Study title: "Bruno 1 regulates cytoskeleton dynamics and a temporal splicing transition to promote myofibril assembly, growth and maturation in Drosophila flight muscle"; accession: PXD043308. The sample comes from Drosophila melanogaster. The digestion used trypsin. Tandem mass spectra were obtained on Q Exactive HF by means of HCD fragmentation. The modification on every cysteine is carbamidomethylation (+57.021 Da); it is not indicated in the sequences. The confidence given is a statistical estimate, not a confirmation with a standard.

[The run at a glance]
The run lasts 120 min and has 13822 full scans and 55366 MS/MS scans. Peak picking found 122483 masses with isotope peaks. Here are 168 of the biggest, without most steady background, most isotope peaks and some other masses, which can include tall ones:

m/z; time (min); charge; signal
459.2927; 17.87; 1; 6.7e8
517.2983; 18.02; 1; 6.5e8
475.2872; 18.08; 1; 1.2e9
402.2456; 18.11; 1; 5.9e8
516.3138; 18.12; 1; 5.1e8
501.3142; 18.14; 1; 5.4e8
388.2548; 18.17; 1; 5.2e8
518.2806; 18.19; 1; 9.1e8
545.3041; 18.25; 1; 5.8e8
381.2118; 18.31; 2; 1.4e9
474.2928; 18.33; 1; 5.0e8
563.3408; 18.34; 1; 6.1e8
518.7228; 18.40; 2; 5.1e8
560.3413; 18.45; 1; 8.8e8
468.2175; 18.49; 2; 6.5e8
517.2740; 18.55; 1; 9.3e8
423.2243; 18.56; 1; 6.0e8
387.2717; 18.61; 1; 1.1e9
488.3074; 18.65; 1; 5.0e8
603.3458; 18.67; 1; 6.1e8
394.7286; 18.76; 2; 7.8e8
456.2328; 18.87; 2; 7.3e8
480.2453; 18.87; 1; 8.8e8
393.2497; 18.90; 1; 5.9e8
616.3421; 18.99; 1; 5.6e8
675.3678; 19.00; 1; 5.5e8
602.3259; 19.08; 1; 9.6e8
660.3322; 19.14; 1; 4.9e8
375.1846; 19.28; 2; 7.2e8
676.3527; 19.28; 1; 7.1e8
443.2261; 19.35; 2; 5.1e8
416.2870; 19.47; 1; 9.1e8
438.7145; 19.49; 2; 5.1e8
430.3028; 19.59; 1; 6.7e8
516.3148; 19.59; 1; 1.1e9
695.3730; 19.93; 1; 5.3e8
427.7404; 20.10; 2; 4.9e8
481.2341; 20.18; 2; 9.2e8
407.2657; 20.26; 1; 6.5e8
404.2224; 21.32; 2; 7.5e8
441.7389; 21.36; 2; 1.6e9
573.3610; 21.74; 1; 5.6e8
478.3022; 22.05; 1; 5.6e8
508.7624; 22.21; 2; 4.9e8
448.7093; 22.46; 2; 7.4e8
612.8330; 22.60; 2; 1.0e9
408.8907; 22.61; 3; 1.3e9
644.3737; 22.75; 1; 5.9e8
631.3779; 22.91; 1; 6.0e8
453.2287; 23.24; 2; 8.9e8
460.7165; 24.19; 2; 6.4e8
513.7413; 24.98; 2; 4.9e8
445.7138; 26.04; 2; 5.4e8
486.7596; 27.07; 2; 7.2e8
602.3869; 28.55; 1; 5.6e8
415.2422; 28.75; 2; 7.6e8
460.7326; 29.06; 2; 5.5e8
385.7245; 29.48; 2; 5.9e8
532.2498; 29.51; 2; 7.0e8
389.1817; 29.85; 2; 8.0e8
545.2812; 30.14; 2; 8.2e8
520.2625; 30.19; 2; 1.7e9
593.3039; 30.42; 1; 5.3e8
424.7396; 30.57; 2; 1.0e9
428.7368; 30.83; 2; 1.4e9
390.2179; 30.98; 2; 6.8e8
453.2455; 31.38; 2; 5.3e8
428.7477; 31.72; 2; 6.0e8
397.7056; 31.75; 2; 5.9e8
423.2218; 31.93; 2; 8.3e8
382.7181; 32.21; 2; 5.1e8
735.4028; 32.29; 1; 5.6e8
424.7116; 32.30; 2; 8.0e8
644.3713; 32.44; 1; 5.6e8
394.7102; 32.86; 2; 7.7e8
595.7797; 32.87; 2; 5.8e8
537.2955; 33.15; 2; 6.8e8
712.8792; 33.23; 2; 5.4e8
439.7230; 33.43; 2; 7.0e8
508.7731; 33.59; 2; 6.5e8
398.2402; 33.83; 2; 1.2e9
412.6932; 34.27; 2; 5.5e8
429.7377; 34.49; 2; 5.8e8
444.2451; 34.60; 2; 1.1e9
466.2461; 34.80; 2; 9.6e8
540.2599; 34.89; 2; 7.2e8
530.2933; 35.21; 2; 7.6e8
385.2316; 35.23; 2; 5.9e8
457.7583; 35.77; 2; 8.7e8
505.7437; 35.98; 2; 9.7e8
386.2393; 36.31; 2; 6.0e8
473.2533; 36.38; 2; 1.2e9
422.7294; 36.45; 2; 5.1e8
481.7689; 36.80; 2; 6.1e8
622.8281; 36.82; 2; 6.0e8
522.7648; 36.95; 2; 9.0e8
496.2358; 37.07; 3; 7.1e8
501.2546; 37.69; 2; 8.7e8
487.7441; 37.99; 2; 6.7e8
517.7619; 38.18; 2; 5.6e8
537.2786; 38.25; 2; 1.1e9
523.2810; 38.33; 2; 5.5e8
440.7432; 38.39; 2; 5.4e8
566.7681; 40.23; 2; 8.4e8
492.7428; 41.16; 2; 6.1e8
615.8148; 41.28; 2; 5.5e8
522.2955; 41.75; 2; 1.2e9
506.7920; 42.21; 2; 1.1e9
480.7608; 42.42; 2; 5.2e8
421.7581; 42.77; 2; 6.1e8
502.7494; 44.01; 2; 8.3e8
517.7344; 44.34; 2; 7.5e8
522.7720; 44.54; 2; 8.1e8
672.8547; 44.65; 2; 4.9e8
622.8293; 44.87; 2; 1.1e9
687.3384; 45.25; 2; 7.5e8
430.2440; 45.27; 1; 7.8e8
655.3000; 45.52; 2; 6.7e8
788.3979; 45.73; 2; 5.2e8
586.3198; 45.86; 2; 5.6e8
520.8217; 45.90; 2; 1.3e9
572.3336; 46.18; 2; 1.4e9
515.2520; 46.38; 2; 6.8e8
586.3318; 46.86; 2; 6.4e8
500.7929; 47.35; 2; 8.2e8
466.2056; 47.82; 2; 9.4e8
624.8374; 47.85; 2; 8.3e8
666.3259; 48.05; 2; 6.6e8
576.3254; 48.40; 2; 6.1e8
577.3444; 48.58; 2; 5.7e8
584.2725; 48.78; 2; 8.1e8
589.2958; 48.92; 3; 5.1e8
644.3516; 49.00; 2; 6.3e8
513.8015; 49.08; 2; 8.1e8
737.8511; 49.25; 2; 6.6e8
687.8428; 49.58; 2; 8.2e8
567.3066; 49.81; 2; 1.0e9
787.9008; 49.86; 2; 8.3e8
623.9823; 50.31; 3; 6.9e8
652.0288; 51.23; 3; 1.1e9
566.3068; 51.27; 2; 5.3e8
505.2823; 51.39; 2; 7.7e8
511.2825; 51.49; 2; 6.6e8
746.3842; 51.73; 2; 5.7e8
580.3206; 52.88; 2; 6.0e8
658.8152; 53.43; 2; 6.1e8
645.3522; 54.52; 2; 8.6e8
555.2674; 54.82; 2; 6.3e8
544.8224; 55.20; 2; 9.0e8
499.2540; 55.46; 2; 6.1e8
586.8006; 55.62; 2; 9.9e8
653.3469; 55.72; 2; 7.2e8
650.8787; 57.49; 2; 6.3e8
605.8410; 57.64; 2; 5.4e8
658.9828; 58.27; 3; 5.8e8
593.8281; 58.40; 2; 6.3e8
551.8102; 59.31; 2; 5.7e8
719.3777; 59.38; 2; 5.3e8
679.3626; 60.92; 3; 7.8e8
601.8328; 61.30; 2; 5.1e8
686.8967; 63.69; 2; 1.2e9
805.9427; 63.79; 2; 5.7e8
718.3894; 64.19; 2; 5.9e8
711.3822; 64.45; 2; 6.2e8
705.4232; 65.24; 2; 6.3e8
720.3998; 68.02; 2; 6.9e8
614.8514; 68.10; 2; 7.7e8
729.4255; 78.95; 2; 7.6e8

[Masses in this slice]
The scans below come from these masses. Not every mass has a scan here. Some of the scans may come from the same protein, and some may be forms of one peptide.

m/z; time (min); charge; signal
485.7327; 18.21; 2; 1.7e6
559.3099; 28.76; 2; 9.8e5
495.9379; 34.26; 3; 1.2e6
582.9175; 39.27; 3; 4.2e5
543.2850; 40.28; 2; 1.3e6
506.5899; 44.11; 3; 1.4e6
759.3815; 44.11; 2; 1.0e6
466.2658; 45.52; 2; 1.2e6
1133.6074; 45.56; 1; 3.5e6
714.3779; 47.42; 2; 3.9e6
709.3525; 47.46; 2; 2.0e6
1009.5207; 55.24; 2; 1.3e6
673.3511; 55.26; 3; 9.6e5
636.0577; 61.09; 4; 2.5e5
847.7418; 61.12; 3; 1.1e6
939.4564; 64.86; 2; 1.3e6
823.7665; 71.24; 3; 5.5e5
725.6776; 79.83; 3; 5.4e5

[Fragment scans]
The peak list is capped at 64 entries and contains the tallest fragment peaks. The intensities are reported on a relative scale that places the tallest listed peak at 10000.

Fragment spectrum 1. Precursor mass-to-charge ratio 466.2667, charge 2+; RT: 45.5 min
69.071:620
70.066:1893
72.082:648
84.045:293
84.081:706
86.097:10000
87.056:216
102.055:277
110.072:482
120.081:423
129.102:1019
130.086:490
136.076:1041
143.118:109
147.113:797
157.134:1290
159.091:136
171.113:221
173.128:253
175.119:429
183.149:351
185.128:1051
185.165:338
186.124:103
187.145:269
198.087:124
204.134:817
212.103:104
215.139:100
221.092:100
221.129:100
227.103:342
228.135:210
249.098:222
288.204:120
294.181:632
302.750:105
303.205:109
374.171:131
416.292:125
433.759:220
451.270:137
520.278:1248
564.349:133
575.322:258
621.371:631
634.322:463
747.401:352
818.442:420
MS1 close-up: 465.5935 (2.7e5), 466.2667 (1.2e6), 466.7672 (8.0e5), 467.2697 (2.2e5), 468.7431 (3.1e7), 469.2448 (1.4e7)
Peak identities:
147.113,y1+ +K
294.181,y2+ +F
520.278,y4+ +PE
634.322,y5+ +N
747.401,y6+ +I
818.442,y7+ +A
185.128,b2+ +IA
129.102,y1-H2O+
130.086,y1-NH3+
157.134,a2+
212.103,int NP
227.103,int PE
228.135,int IN
374.171,int PEF
70.066,imm(P)
84.045,imm(E-H2O)
84.081,imm(K-NH3)
86.097,imm(L/I)
87.056,imm(N)
102.055,imm(E)
120.081,imm(F)
Likeliest peptide: IAINPEFK
Match probability: 0.99
Protein: FI16821p1 (lox2-RA, H0RNL9)

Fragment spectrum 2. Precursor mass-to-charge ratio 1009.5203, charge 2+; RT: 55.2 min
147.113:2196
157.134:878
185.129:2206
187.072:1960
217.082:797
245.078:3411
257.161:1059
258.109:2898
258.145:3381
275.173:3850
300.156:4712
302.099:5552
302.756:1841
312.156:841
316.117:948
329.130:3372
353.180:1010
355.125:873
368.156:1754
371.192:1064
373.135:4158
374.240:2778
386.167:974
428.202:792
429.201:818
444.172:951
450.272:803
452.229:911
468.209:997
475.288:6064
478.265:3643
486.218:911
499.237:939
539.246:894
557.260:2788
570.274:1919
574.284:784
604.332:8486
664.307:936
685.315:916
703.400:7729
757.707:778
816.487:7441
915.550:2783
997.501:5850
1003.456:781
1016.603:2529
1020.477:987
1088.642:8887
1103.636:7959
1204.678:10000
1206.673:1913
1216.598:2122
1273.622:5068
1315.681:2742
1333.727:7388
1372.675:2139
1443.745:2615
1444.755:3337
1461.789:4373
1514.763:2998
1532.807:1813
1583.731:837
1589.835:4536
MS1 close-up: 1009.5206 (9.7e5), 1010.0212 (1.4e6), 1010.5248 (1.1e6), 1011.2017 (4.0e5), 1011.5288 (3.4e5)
Peak identities:
147.113,y1+ +K
275.173,y2+ +Q
374.240,y3+ +V
475.288,y4+ +T
604.332,y5+ +E
703.400,y6+ +V
816.487,y7+ +I
915.550,y8+ +V
1016.603,y9+ +T
1103.636,y10+ +S
1204.678,y11+ +T
1333.727,y12+ +E
1461.789,y13+ +Q
1532.807,y14+ +A
1589.835,y15+ +G
185.129,b2+ +LA
300.156,b3+ +D
429.201,b4+ +E
486.218,b5+ +G
557.260,b6+ +A
685.315,b7+ +Q
257.161,y2-H2O+
258.145,y2-NH3+
1444.755,y13-NH3+
468.209,b5-H2O+
539.246,b6-H2O+
157.134,a2+
187.072,int AD
217.082,int DE-CO
245.078,int DE
258.109,int QE
302.099,int DEG
316.117,int ADE
373.135,int ADEG
386.167,int EGAQ
Likeliest peptide: LADEGAQETSTVIVETVQK
Match probability: 0.99
Protein: Filamin-A (cher, Q9VEN1)

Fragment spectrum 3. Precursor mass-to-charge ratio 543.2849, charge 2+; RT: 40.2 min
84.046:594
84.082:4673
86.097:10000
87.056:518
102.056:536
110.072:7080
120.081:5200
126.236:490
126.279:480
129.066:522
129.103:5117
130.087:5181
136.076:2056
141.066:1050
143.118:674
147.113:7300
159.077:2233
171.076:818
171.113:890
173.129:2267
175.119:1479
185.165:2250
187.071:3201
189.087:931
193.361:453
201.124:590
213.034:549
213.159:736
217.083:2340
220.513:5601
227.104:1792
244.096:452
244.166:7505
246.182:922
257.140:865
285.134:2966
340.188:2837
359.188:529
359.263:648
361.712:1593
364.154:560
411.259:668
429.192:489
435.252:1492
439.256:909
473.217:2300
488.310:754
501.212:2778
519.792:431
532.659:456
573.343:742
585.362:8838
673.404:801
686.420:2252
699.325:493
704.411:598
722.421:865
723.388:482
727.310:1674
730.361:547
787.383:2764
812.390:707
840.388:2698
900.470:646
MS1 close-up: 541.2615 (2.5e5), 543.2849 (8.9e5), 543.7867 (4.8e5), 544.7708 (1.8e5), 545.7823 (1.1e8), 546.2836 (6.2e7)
Peak identities:
147.113,y1+ +K
246.182,y2+ +V
359.263,y3+ +L
488.310,y4+ +E
585.362,y5+ +P
722.421,y6+ +H
361.712,y6++
435.252,y7++ +F
217.083,b2+ +TD
364.154,b3+ +F
501.212,b4+ +H
727.310,b6+ +PE
840.388,b7+ +L
129.103,y1-H2O+
130.087,y1-NH3+
704.411,y6-H2O+
189.087,a2+
473.217,a4+
185.165,int LV-CO
213.159,int LV
227.104,int PE
257.140,int FH-CO
285.134,int FH
340.188,int PEL
439.256,int PELV
84.046,imm(E-H2O)
84.082,imm(K-NH3)
86.097,imm(L/I)
102.056,imm(E)
110.072,imm(H)
120.081,imm(F)
Likeliest peptide: TDFHPELVK
Match probability: 0.99
Protein: Filamin-A (cher, Q9VEN1)

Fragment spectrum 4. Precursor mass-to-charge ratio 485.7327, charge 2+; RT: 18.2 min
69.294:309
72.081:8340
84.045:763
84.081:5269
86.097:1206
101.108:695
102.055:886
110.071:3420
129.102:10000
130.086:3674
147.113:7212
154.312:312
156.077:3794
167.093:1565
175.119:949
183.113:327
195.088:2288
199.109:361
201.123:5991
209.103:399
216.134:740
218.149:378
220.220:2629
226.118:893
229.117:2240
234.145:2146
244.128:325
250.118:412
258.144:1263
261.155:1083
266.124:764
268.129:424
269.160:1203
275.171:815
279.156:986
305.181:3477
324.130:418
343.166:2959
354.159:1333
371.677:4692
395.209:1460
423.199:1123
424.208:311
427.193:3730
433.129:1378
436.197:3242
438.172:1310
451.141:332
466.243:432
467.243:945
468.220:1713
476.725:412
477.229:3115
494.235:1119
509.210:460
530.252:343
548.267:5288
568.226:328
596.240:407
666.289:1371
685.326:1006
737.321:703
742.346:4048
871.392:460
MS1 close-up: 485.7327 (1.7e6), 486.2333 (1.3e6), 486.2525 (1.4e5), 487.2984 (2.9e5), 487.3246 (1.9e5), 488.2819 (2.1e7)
Peak identities:
147.113,y1+ +K
234.145,y2+ +S
305.181,y3+ +A
477.229,y5+ +GD
548.267,y6+ +A
685.326,y7+ +H
343.166,y7++
742.346,y8+ +G
371.677,y8++
871.392,y9+ +E
436.197,y9++
229.117,b2+ +VE
423.199,b4+ +GH
494.235,b5+ +A
666.289,b7+ +GD
737.321,b8+ +A
129.102,y1-H2O+
130.086,y1-NH3+
216.134,y2-H2O+
530.252,y6-H2O+
266.124,y6-NH3++
427.193,y9-H2O++
268.129,b3-H2O+
201.123,a2+
258.144,a3+
466.243,a5+
476.725,precursor-H2O++
167.093,int GH-CO
195.088,int GH
209.103,int HA
324.130,int EGH
72.081,imm(V)
84.045,imm(E-H2O)
84.081,imm(K-NH3)
101.108,imm(K)
102.055,imm(E)
110.071,imm(H)
Likeliest peptide: VEGHAGDASK
Match probability: 0.99
Protein: Filamin-A (cher, Q9VEN1)

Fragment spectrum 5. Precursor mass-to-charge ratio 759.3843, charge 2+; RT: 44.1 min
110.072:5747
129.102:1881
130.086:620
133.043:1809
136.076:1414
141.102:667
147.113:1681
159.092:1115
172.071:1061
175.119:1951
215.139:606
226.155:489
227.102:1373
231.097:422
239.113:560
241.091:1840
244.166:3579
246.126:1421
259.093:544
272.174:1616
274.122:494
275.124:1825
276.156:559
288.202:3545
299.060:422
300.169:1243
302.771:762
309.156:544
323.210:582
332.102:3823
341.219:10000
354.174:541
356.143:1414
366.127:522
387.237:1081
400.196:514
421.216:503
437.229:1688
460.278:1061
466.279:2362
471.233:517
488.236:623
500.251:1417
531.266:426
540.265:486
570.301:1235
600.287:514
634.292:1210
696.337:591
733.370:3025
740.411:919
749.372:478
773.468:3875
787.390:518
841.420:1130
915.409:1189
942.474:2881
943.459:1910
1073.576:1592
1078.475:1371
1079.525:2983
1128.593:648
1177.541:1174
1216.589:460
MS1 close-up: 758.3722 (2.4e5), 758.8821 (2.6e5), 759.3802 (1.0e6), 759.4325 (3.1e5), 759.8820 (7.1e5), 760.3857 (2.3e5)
Peak identities:
147.113,y1+ +K
244.166,y2+ +P
341.219,y3+ +P
740.411,y6+ +HYV
1073.576,y9+ +YAV
172.071,b2+ +GN
332.102,b3+ +C
915.409,b8+
1078.475,b9+ +Y
1177.541,b10+ +V
129.102,y1-H2O+
130.086,y1-NH3+
226.155,y2-H2O+
323.210,y3-H2O+
400.196,int VHY
471.233,int YAVH
110.072,imm(H)
133.043,imm(C(cam))
136.076,imm(Y)
Likeliest peptide: GNCIYAVHYVPPK
Match probability: 0.99
Protein: Filamin-A (cher, Q9VEN1)

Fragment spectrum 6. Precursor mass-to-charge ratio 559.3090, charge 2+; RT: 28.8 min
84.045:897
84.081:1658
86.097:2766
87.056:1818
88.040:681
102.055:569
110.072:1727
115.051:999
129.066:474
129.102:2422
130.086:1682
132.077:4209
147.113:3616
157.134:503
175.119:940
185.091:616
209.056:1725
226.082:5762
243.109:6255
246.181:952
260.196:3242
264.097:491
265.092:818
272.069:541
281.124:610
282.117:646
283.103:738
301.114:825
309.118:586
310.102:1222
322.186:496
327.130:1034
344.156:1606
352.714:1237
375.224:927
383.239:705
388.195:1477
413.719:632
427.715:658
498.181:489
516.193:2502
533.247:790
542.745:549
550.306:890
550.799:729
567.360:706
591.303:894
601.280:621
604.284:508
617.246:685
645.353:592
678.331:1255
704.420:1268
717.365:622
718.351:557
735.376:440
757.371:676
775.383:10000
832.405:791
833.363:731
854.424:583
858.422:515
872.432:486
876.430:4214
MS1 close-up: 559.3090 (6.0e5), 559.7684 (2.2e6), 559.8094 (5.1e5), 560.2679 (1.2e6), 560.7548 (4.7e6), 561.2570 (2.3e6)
Peak identities:
147.113,y1+ +K
246.181,y2+ +V
383.239,y3+ +H
567.360,y5+ +AI
704.420,y6+ +H
352.714,y6++
301.114,b3+ +ENG
735.376,b7+
872.432,b8+ +H
129.102,y1-H2O+
130.086,y1-NH3+
226.082,b2-H2O+
283.103,b3-H2O+
533.247,b5-H2O+
604.284,b6-H2O+
717.365,b7-H2O+
718.351,b7-NH3+
854.424,b8-H2O+
427.715,b8-H2O++
102.055,a1+
550.306,precursor-H2O++
550.799,precursor-NH3++
322.186,int IHA
84.045,imm(E-H2O)
84.081,imm(K-NH3)
86.097,imm(L/I)
87.056,imm(N)
110.072,imm(H)
Likeliest peptide: ENGIHAIHVK
Match probability: 0.99
Protein: Filamin-A (cher, Q9VEN1)
Further peaks fit a co-eluting peptide: NQTPSSEDLK (2+, m/z 559.77): b2+ 243.109, y2+ 260.196, b3+ 344.156, y3+ 375.224, y6+ 678.331, y7+ 775.383, y8+ 876.430

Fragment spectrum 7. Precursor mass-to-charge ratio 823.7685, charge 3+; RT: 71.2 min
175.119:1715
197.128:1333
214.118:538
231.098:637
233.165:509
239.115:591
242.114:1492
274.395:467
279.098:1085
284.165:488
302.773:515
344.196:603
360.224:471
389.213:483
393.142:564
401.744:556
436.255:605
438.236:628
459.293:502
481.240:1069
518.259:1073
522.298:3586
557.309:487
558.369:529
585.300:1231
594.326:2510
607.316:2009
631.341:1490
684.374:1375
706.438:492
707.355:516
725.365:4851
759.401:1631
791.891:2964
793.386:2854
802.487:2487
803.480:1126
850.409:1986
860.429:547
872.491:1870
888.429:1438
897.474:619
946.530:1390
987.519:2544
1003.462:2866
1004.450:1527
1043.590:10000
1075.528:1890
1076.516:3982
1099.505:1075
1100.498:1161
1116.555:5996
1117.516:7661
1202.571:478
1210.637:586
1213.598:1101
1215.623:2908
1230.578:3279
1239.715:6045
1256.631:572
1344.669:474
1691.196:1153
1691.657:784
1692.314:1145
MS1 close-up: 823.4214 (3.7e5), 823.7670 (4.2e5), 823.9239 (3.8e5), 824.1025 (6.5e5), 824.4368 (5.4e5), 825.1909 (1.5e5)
Peak identities:
360.224,y3+ +NVK
459.293,y4+ +V
558.369,y5+ +V
802.487,y7+ +PF
401.744,y7++
946.530,y9+ +GS
1043.590,y10+ +P
522.298,y10++
1239.715,y12+ +PV
239.115,b2+ +HT
481.240,b4+ +IE
594.326,b5+ +L
725.365,b6+ +M
888.429,b7+ +Y
1003.462,b8+ +D
1117.516,b9+ +N
1230.578,b10+ +I
872.491,y8-NH3+
436.255,y8-H2O++
707.355,b6-H2O+
1099.505,b9-H2O+
197.128,int PV
214.118,int VN
242.114,int PGS
279.098,int YD
344.196,int PFV
393.142,int YDN
438.236,int PVPGS
557.309,int PFVVN
585.300,int PGSPFV
Likeliest peptide: HTIELMYDNIPVPGSPFVVNVK
Match probability: 0.99
Protein: Filamin-A (cher, Q9VEN1)
Further peaks fit a co-eluting peptide: LSTEVEDLQLEVDR (2+, m/z 823.42): y1+ 175.119, y3+ 389.213, y4+ 518.259, y5+ 631.341, y6+ 759.401, y8+ 987.519, y9+ 1116.555, y10+ 1215.623, y11+ 1344.669

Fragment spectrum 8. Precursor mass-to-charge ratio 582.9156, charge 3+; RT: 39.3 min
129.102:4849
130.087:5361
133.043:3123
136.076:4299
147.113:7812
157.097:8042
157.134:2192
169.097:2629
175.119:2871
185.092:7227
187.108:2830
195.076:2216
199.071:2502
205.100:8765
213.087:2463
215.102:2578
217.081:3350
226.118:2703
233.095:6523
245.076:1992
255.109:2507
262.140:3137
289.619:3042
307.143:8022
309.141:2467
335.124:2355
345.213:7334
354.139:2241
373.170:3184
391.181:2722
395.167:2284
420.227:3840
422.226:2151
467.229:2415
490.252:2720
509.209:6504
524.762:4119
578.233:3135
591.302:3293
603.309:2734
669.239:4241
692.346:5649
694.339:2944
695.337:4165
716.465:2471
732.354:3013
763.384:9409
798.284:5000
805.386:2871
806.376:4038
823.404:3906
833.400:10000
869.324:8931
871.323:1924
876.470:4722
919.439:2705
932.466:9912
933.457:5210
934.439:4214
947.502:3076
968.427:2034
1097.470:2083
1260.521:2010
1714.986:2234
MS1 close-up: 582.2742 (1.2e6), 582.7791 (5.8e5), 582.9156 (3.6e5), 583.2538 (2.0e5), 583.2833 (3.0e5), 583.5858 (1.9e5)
Peak identities:
147.113,y1+ +K
345.213,y3+ +PT
968.427,y7+
1097.470,y8+ +E
1260.521,y9+ +Y
215.102,b2+ +VD
129.102,y1-H2O+
130.087,y1-NH3+
187.108,a2+
133.043,imm(C(cam))
136.076,imm(Y)
Likeliest peptide: VDGNTYECHYYPTK
Match probability: 0.90
Protein: Filamin-A (cher, Q9VEN1)
Further peaks fit a co-eluting peptide: HGEANCEAIATTVEDK (3+, m/z 582.26): y2+ 262.140, y3+ 391.181, b4+ 395.167, y4+ 490.252, b5+ 509.209, b6+ 669.239, y6+ 692.346, y7+ 763.384, b7+ 798.284, b8+ 869.324, y8+ 876.470, y9+ 947.502

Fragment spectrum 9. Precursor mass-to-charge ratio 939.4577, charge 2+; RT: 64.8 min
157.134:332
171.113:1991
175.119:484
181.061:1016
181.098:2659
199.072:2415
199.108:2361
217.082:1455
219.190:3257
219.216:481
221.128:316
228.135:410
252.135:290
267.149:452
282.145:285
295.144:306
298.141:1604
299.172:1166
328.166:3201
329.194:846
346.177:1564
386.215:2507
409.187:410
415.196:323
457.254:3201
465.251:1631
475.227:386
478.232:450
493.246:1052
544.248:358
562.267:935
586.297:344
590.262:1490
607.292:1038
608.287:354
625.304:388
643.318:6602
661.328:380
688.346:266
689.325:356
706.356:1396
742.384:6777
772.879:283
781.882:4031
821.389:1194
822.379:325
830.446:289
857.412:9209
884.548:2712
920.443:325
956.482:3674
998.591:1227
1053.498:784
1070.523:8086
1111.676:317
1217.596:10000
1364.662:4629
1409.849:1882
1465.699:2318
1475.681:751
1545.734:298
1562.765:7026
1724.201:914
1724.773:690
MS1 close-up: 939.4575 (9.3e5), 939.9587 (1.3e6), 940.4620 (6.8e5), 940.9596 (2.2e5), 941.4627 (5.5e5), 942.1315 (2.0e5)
Peak identities:
175.119,y1+ +R
329.194,y3+ +PG
386.215,y4+ +G
457.254,y5+ +A
586.297,y6+ +E
643.318,y7+ +G
742.384,y8+ +V
857.412,y9+ +D
956.482,y10+ +V
1070.523,y11+ +N
1217.596,y12+ +F
1364.662,y13+ +F
1465.699,y14+ +T
1562.765,y15+ +P
781.882,y15++
217.082,b2+ +ES
661.328,b6+
625.304,y7-H2O+
1053.498,y11-NH3+
1545.734,y15-NH3+
772.879,y15-H2O++
199.072,b2-H2O+
298.141,b3-H2O+
1475.681,b14-NH3+
171.113,int PT-CO
181.098,int PT-H2O
199.108,int PT
267.149,int FF-CO
295.144,int FF
328.166,int PTF-H2O
346.177,int PTF
409.187,int FFN
493.246,int PTFF
607.292,int PTFFN
706.356,int PTFFNV
Likeliest peptide: ESVPTFFNVDVGEAGPGR
Match probability: 0.99
Protein: Filamin-A (cher, Q9VEN1)

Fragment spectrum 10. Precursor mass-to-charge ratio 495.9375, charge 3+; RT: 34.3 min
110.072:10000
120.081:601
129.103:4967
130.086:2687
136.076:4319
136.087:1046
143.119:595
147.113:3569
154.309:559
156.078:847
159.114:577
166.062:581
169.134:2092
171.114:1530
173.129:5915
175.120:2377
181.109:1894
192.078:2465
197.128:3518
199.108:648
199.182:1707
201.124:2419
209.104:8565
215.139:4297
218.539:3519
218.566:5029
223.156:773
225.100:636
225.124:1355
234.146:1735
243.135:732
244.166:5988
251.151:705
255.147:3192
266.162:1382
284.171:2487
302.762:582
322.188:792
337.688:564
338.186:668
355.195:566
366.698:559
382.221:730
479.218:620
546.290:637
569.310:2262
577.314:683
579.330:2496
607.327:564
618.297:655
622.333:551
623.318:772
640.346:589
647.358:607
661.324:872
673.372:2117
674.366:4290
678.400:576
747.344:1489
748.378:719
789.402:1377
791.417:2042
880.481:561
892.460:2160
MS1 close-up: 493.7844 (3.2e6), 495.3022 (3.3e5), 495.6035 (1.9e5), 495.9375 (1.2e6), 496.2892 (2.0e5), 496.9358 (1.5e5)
Peak identities:
147.113,y1+ +K
284.171,y2+ +H
640.346,y5+ +QID
209.104,b2+ +AH
322.188,b3+ +I
366.698,b7++
129.103,y1-H2O+
130.086,y1-NH3+
266.162,y2-H2O+
622.333,y5-H2O+
623.318,y5-NH3+
577.314,b6-H2O+
181.109,a2+
338.186,int HIS
110.072,imm(H)
Likeliest peptide: AHISVSHIQIDHK with an M+1 precursor
Match probability: 0.99
Protein: Ragulator complex protein LAMTOR1 (Lamtor1, Q9VW73)

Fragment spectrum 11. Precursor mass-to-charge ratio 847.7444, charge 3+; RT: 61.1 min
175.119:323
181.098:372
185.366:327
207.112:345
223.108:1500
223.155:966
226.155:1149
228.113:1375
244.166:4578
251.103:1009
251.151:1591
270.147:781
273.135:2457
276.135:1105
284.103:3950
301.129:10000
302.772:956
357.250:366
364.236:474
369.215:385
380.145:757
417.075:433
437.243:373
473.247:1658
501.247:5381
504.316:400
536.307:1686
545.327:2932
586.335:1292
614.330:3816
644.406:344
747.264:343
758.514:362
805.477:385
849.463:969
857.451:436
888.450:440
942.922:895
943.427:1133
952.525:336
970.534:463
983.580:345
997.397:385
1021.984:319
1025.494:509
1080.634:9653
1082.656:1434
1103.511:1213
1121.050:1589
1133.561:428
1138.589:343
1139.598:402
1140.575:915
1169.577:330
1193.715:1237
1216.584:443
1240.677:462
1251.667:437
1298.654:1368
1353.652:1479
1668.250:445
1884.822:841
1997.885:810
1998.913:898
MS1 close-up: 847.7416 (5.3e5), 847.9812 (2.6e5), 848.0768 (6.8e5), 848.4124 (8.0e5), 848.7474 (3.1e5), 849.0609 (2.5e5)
Peak identities:
244.166,y2+ +PK
357.250,y3+ +I
1103.511,y9+
1216.584,y10+ +I
1353.652,y11+ +H
1021.984,y18++
1121.050,y20++ +PT
301.129,b2+ +YH
226.155,y2-H2O+
273.135,a2+
270.147,int PTA
364.236,int HIL
369.215,int PTAV
Likeliest peptide: YHPTAVGEYAVHILCDNEDIPK
Match probability: 0.90
Protein: Filamin-A (cher, Q9VEN1)
Further peaks fit a co-eluting peptide: SYLHLPPEIVPSTLK (2+, m/z 847.48): b2+ 251.103, b4+ 501.247, y5+ 545.327, b5+ 614.330, y9+ 983.580, y10+ 1080.634, y11+ 1193.715

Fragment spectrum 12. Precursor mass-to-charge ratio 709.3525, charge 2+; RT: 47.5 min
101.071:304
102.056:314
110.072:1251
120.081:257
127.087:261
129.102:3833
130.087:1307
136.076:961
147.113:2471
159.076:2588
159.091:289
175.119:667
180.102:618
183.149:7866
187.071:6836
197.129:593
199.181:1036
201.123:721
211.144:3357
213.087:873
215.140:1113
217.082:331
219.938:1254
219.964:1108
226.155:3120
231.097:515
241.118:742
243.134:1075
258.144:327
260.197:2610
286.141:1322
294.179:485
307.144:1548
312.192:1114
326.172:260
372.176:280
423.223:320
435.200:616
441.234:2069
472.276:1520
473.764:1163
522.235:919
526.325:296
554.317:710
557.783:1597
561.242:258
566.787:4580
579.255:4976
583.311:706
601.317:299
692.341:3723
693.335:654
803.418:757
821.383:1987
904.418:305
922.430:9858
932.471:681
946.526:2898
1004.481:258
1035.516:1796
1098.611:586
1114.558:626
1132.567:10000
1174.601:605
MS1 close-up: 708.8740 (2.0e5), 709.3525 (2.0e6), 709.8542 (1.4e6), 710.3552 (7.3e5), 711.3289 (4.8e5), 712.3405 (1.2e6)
Peak identities:
147.113,y1+ +K
307.144,y2+ +C
435.200,y3+ +Q
522.235,y4+ +S
579.255,y5+ +G
692.341,y6+ +I
821.383,y7+ +E
922.430,y8+ +T
1035.516,y9+ +I
1132.567,y10+ +P
566.787,y10++
187.071,b2+ +DA
286.141,b3+ +V
129.102,y1-H2O+
130.087,y1-NH3+
561.242,y5-H2O+
904.418,y8-H2O+
1114.558,y10-H2O+
557.783,y10-H2O++
159.076,a2+
258.144,a3+
183.149,int PI-CO
197.129,int VP
211.144,int PI
213.087,int TE-H2O
215.140,int IT
231.097,int TE
243.134,int EI
294.179,int PIT-H2O
312.192,int PIT
441.234,int PITE
554.317,int PITEI
101.071,imm(Q)
102.056,imm(E)
Likeliest peptide: DAVPITEIGSQCK
Match probability: 0.99
Protein: Filamin-A (cher, Q9VEN1)

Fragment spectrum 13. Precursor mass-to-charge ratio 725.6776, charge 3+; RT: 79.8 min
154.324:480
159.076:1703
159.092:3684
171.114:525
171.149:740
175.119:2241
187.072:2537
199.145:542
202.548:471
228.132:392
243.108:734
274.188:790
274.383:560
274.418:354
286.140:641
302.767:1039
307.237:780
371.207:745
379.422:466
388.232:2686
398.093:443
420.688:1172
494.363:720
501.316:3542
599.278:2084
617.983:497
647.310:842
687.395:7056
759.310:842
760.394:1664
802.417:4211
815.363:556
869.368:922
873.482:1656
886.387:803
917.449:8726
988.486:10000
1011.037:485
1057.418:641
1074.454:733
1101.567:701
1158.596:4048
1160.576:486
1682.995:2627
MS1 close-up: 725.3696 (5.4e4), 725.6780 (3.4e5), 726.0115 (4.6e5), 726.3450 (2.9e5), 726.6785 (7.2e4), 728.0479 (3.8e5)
Peak identities:
175.119,y1+ +R
274.188,y2+ +V
388.232,y3+ +N
501.316,y4+ +L
687.395,y5+ +W
802.417,y6+ +D
917.449,y7+ +D
988.486,y8+ +A
1101.567,y9+ +L
1158.596,y10+ +G
187.072,b2+ +DA
286.140,b3+ +V
599.278,b6+ +QNA
886.387,b9+ +SEA
1074.454,b11+ +MG
371.207,y3-NH3+
869.368,b9-NH3+
1057.418,b11-NH3+
159.076,a2+
171.114,int AV
243.108,int QN
159.092,imm(W)
Likeliest peptide: DAVQNASEAMGLADDWLNVR
Match probability: 0.99
Protein: Filamin-A (cher, Q9VEN1)

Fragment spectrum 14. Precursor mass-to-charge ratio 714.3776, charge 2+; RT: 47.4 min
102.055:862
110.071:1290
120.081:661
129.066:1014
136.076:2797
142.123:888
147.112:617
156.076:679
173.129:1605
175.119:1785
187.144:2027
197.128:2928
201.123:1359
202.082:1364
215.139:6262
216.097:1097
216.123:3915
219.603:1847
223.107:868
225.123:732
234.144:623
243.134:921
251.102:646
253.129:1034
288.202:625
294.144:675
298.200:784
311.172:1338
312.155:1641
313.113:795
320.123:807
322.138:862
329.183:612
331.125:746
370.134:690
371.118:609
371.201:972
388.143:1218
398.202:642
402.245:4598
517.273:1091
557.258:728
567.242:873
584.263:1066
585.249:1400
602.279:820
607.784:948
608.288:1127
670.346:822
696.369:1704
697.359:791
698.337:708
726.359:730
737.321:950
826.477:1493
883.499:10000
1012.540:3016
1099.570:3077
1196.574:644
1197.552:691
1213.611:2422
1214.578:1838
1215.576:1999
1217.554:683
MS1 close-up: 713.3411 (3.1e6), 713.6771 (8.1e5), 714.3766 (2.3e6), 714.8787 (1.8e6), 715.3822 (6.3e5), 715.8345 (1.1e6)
Peak identities:
175.119,y1+ +R
288.202,y2+ +L
402.245,y3+ +N
517.273,y4+ +D
826.477,y7+ +IPV
883.499,y8+ +G
1012.540,y9+ +E
1099.570,y10+ +S
1213.611,y11+ +N
215.139,b2+ +LT
329.183,b3+ +N
602.279,b6+ +SEG
696.369,y6-NH3+
1196.574,y11-NH3+
197.128,b2-H2O+
311.172,b3-H2O+
312.155,b3-NH3+
398.202,b4-H2O+
584.263,b6-H2O+
585.249,b6-NH3+
697.359,b7-H2O+
698.337,b7-NH3+
187.144,a2+
202.082,int NS
216.097,int TN
313.113,int NSE-H2O
331.125,int NSE
388.143,int NSEG
102.055,imm(E)
Likeliest peptide: LTNSEGIPVDNLR
Match probability: 0.99
Protein: Filamin-A (cher, Q9VEN1)

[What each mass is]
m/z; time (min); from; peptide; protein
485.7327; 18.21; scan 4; VEGHAGDASK; cher
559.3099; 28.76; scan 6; ENGIHAIHVK; cher
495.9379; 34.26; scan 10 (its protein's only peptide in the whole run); AHISVSHIQIDHK with an M+1 precursor; Lamtor1 (rests on one peptide)
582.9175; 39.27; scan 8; VDGNTYECHYYPTK; cher
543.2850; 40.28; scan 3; TDFHPELVK; cher
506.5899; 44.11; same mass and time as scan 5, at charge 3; GNCIYAVHYVPPK; cher
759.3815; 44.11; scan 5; GNCIYAVHYVPPK; cher
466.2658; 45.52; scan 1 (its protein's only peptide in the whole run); IAINPEFK; lox2-RA (rests on one peptide)
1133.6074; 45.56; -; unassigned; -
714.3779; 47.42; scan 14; LTNSEGIPVDNLR; cher
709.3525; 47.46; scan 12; DAVPITEIGSQCK; cher
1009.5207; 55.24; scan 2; LADEGAQETSTVIVETVQK; cher
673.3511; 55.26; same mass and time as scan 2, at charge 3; LADEGAQETSTVIVETVQK; cher
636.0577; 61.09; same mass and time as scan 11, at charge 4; YHPTAVGEYAVHILCDNEDIPK; cher
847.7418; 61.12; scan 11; YHPTAVGEYAVHILCDNEDIPK; cher
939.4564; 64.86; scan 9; ESVPTFFNVDVGEAGPGR; cher
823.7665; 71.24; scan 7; HTIELMYDNIPVPGSPFVVNVK; cher
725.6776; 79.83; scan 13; DAVQNASEAMGLADDWLNVR; cher

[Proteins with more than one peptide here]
- Scans 2, 3, 4, 5, 6, 7, 8, 9, 11, 12, 13 and 14: 12 peptides of Filamin-A (cher, Q9VEN1). These scans cover residues 193-212, 347-356, 507-520, 607-628, 639-647, 909-930, 1045-1062, 1067-1079, 1084-1096, 1715-1727, 1962-1971 and 2084-2102 of its 2210 residues.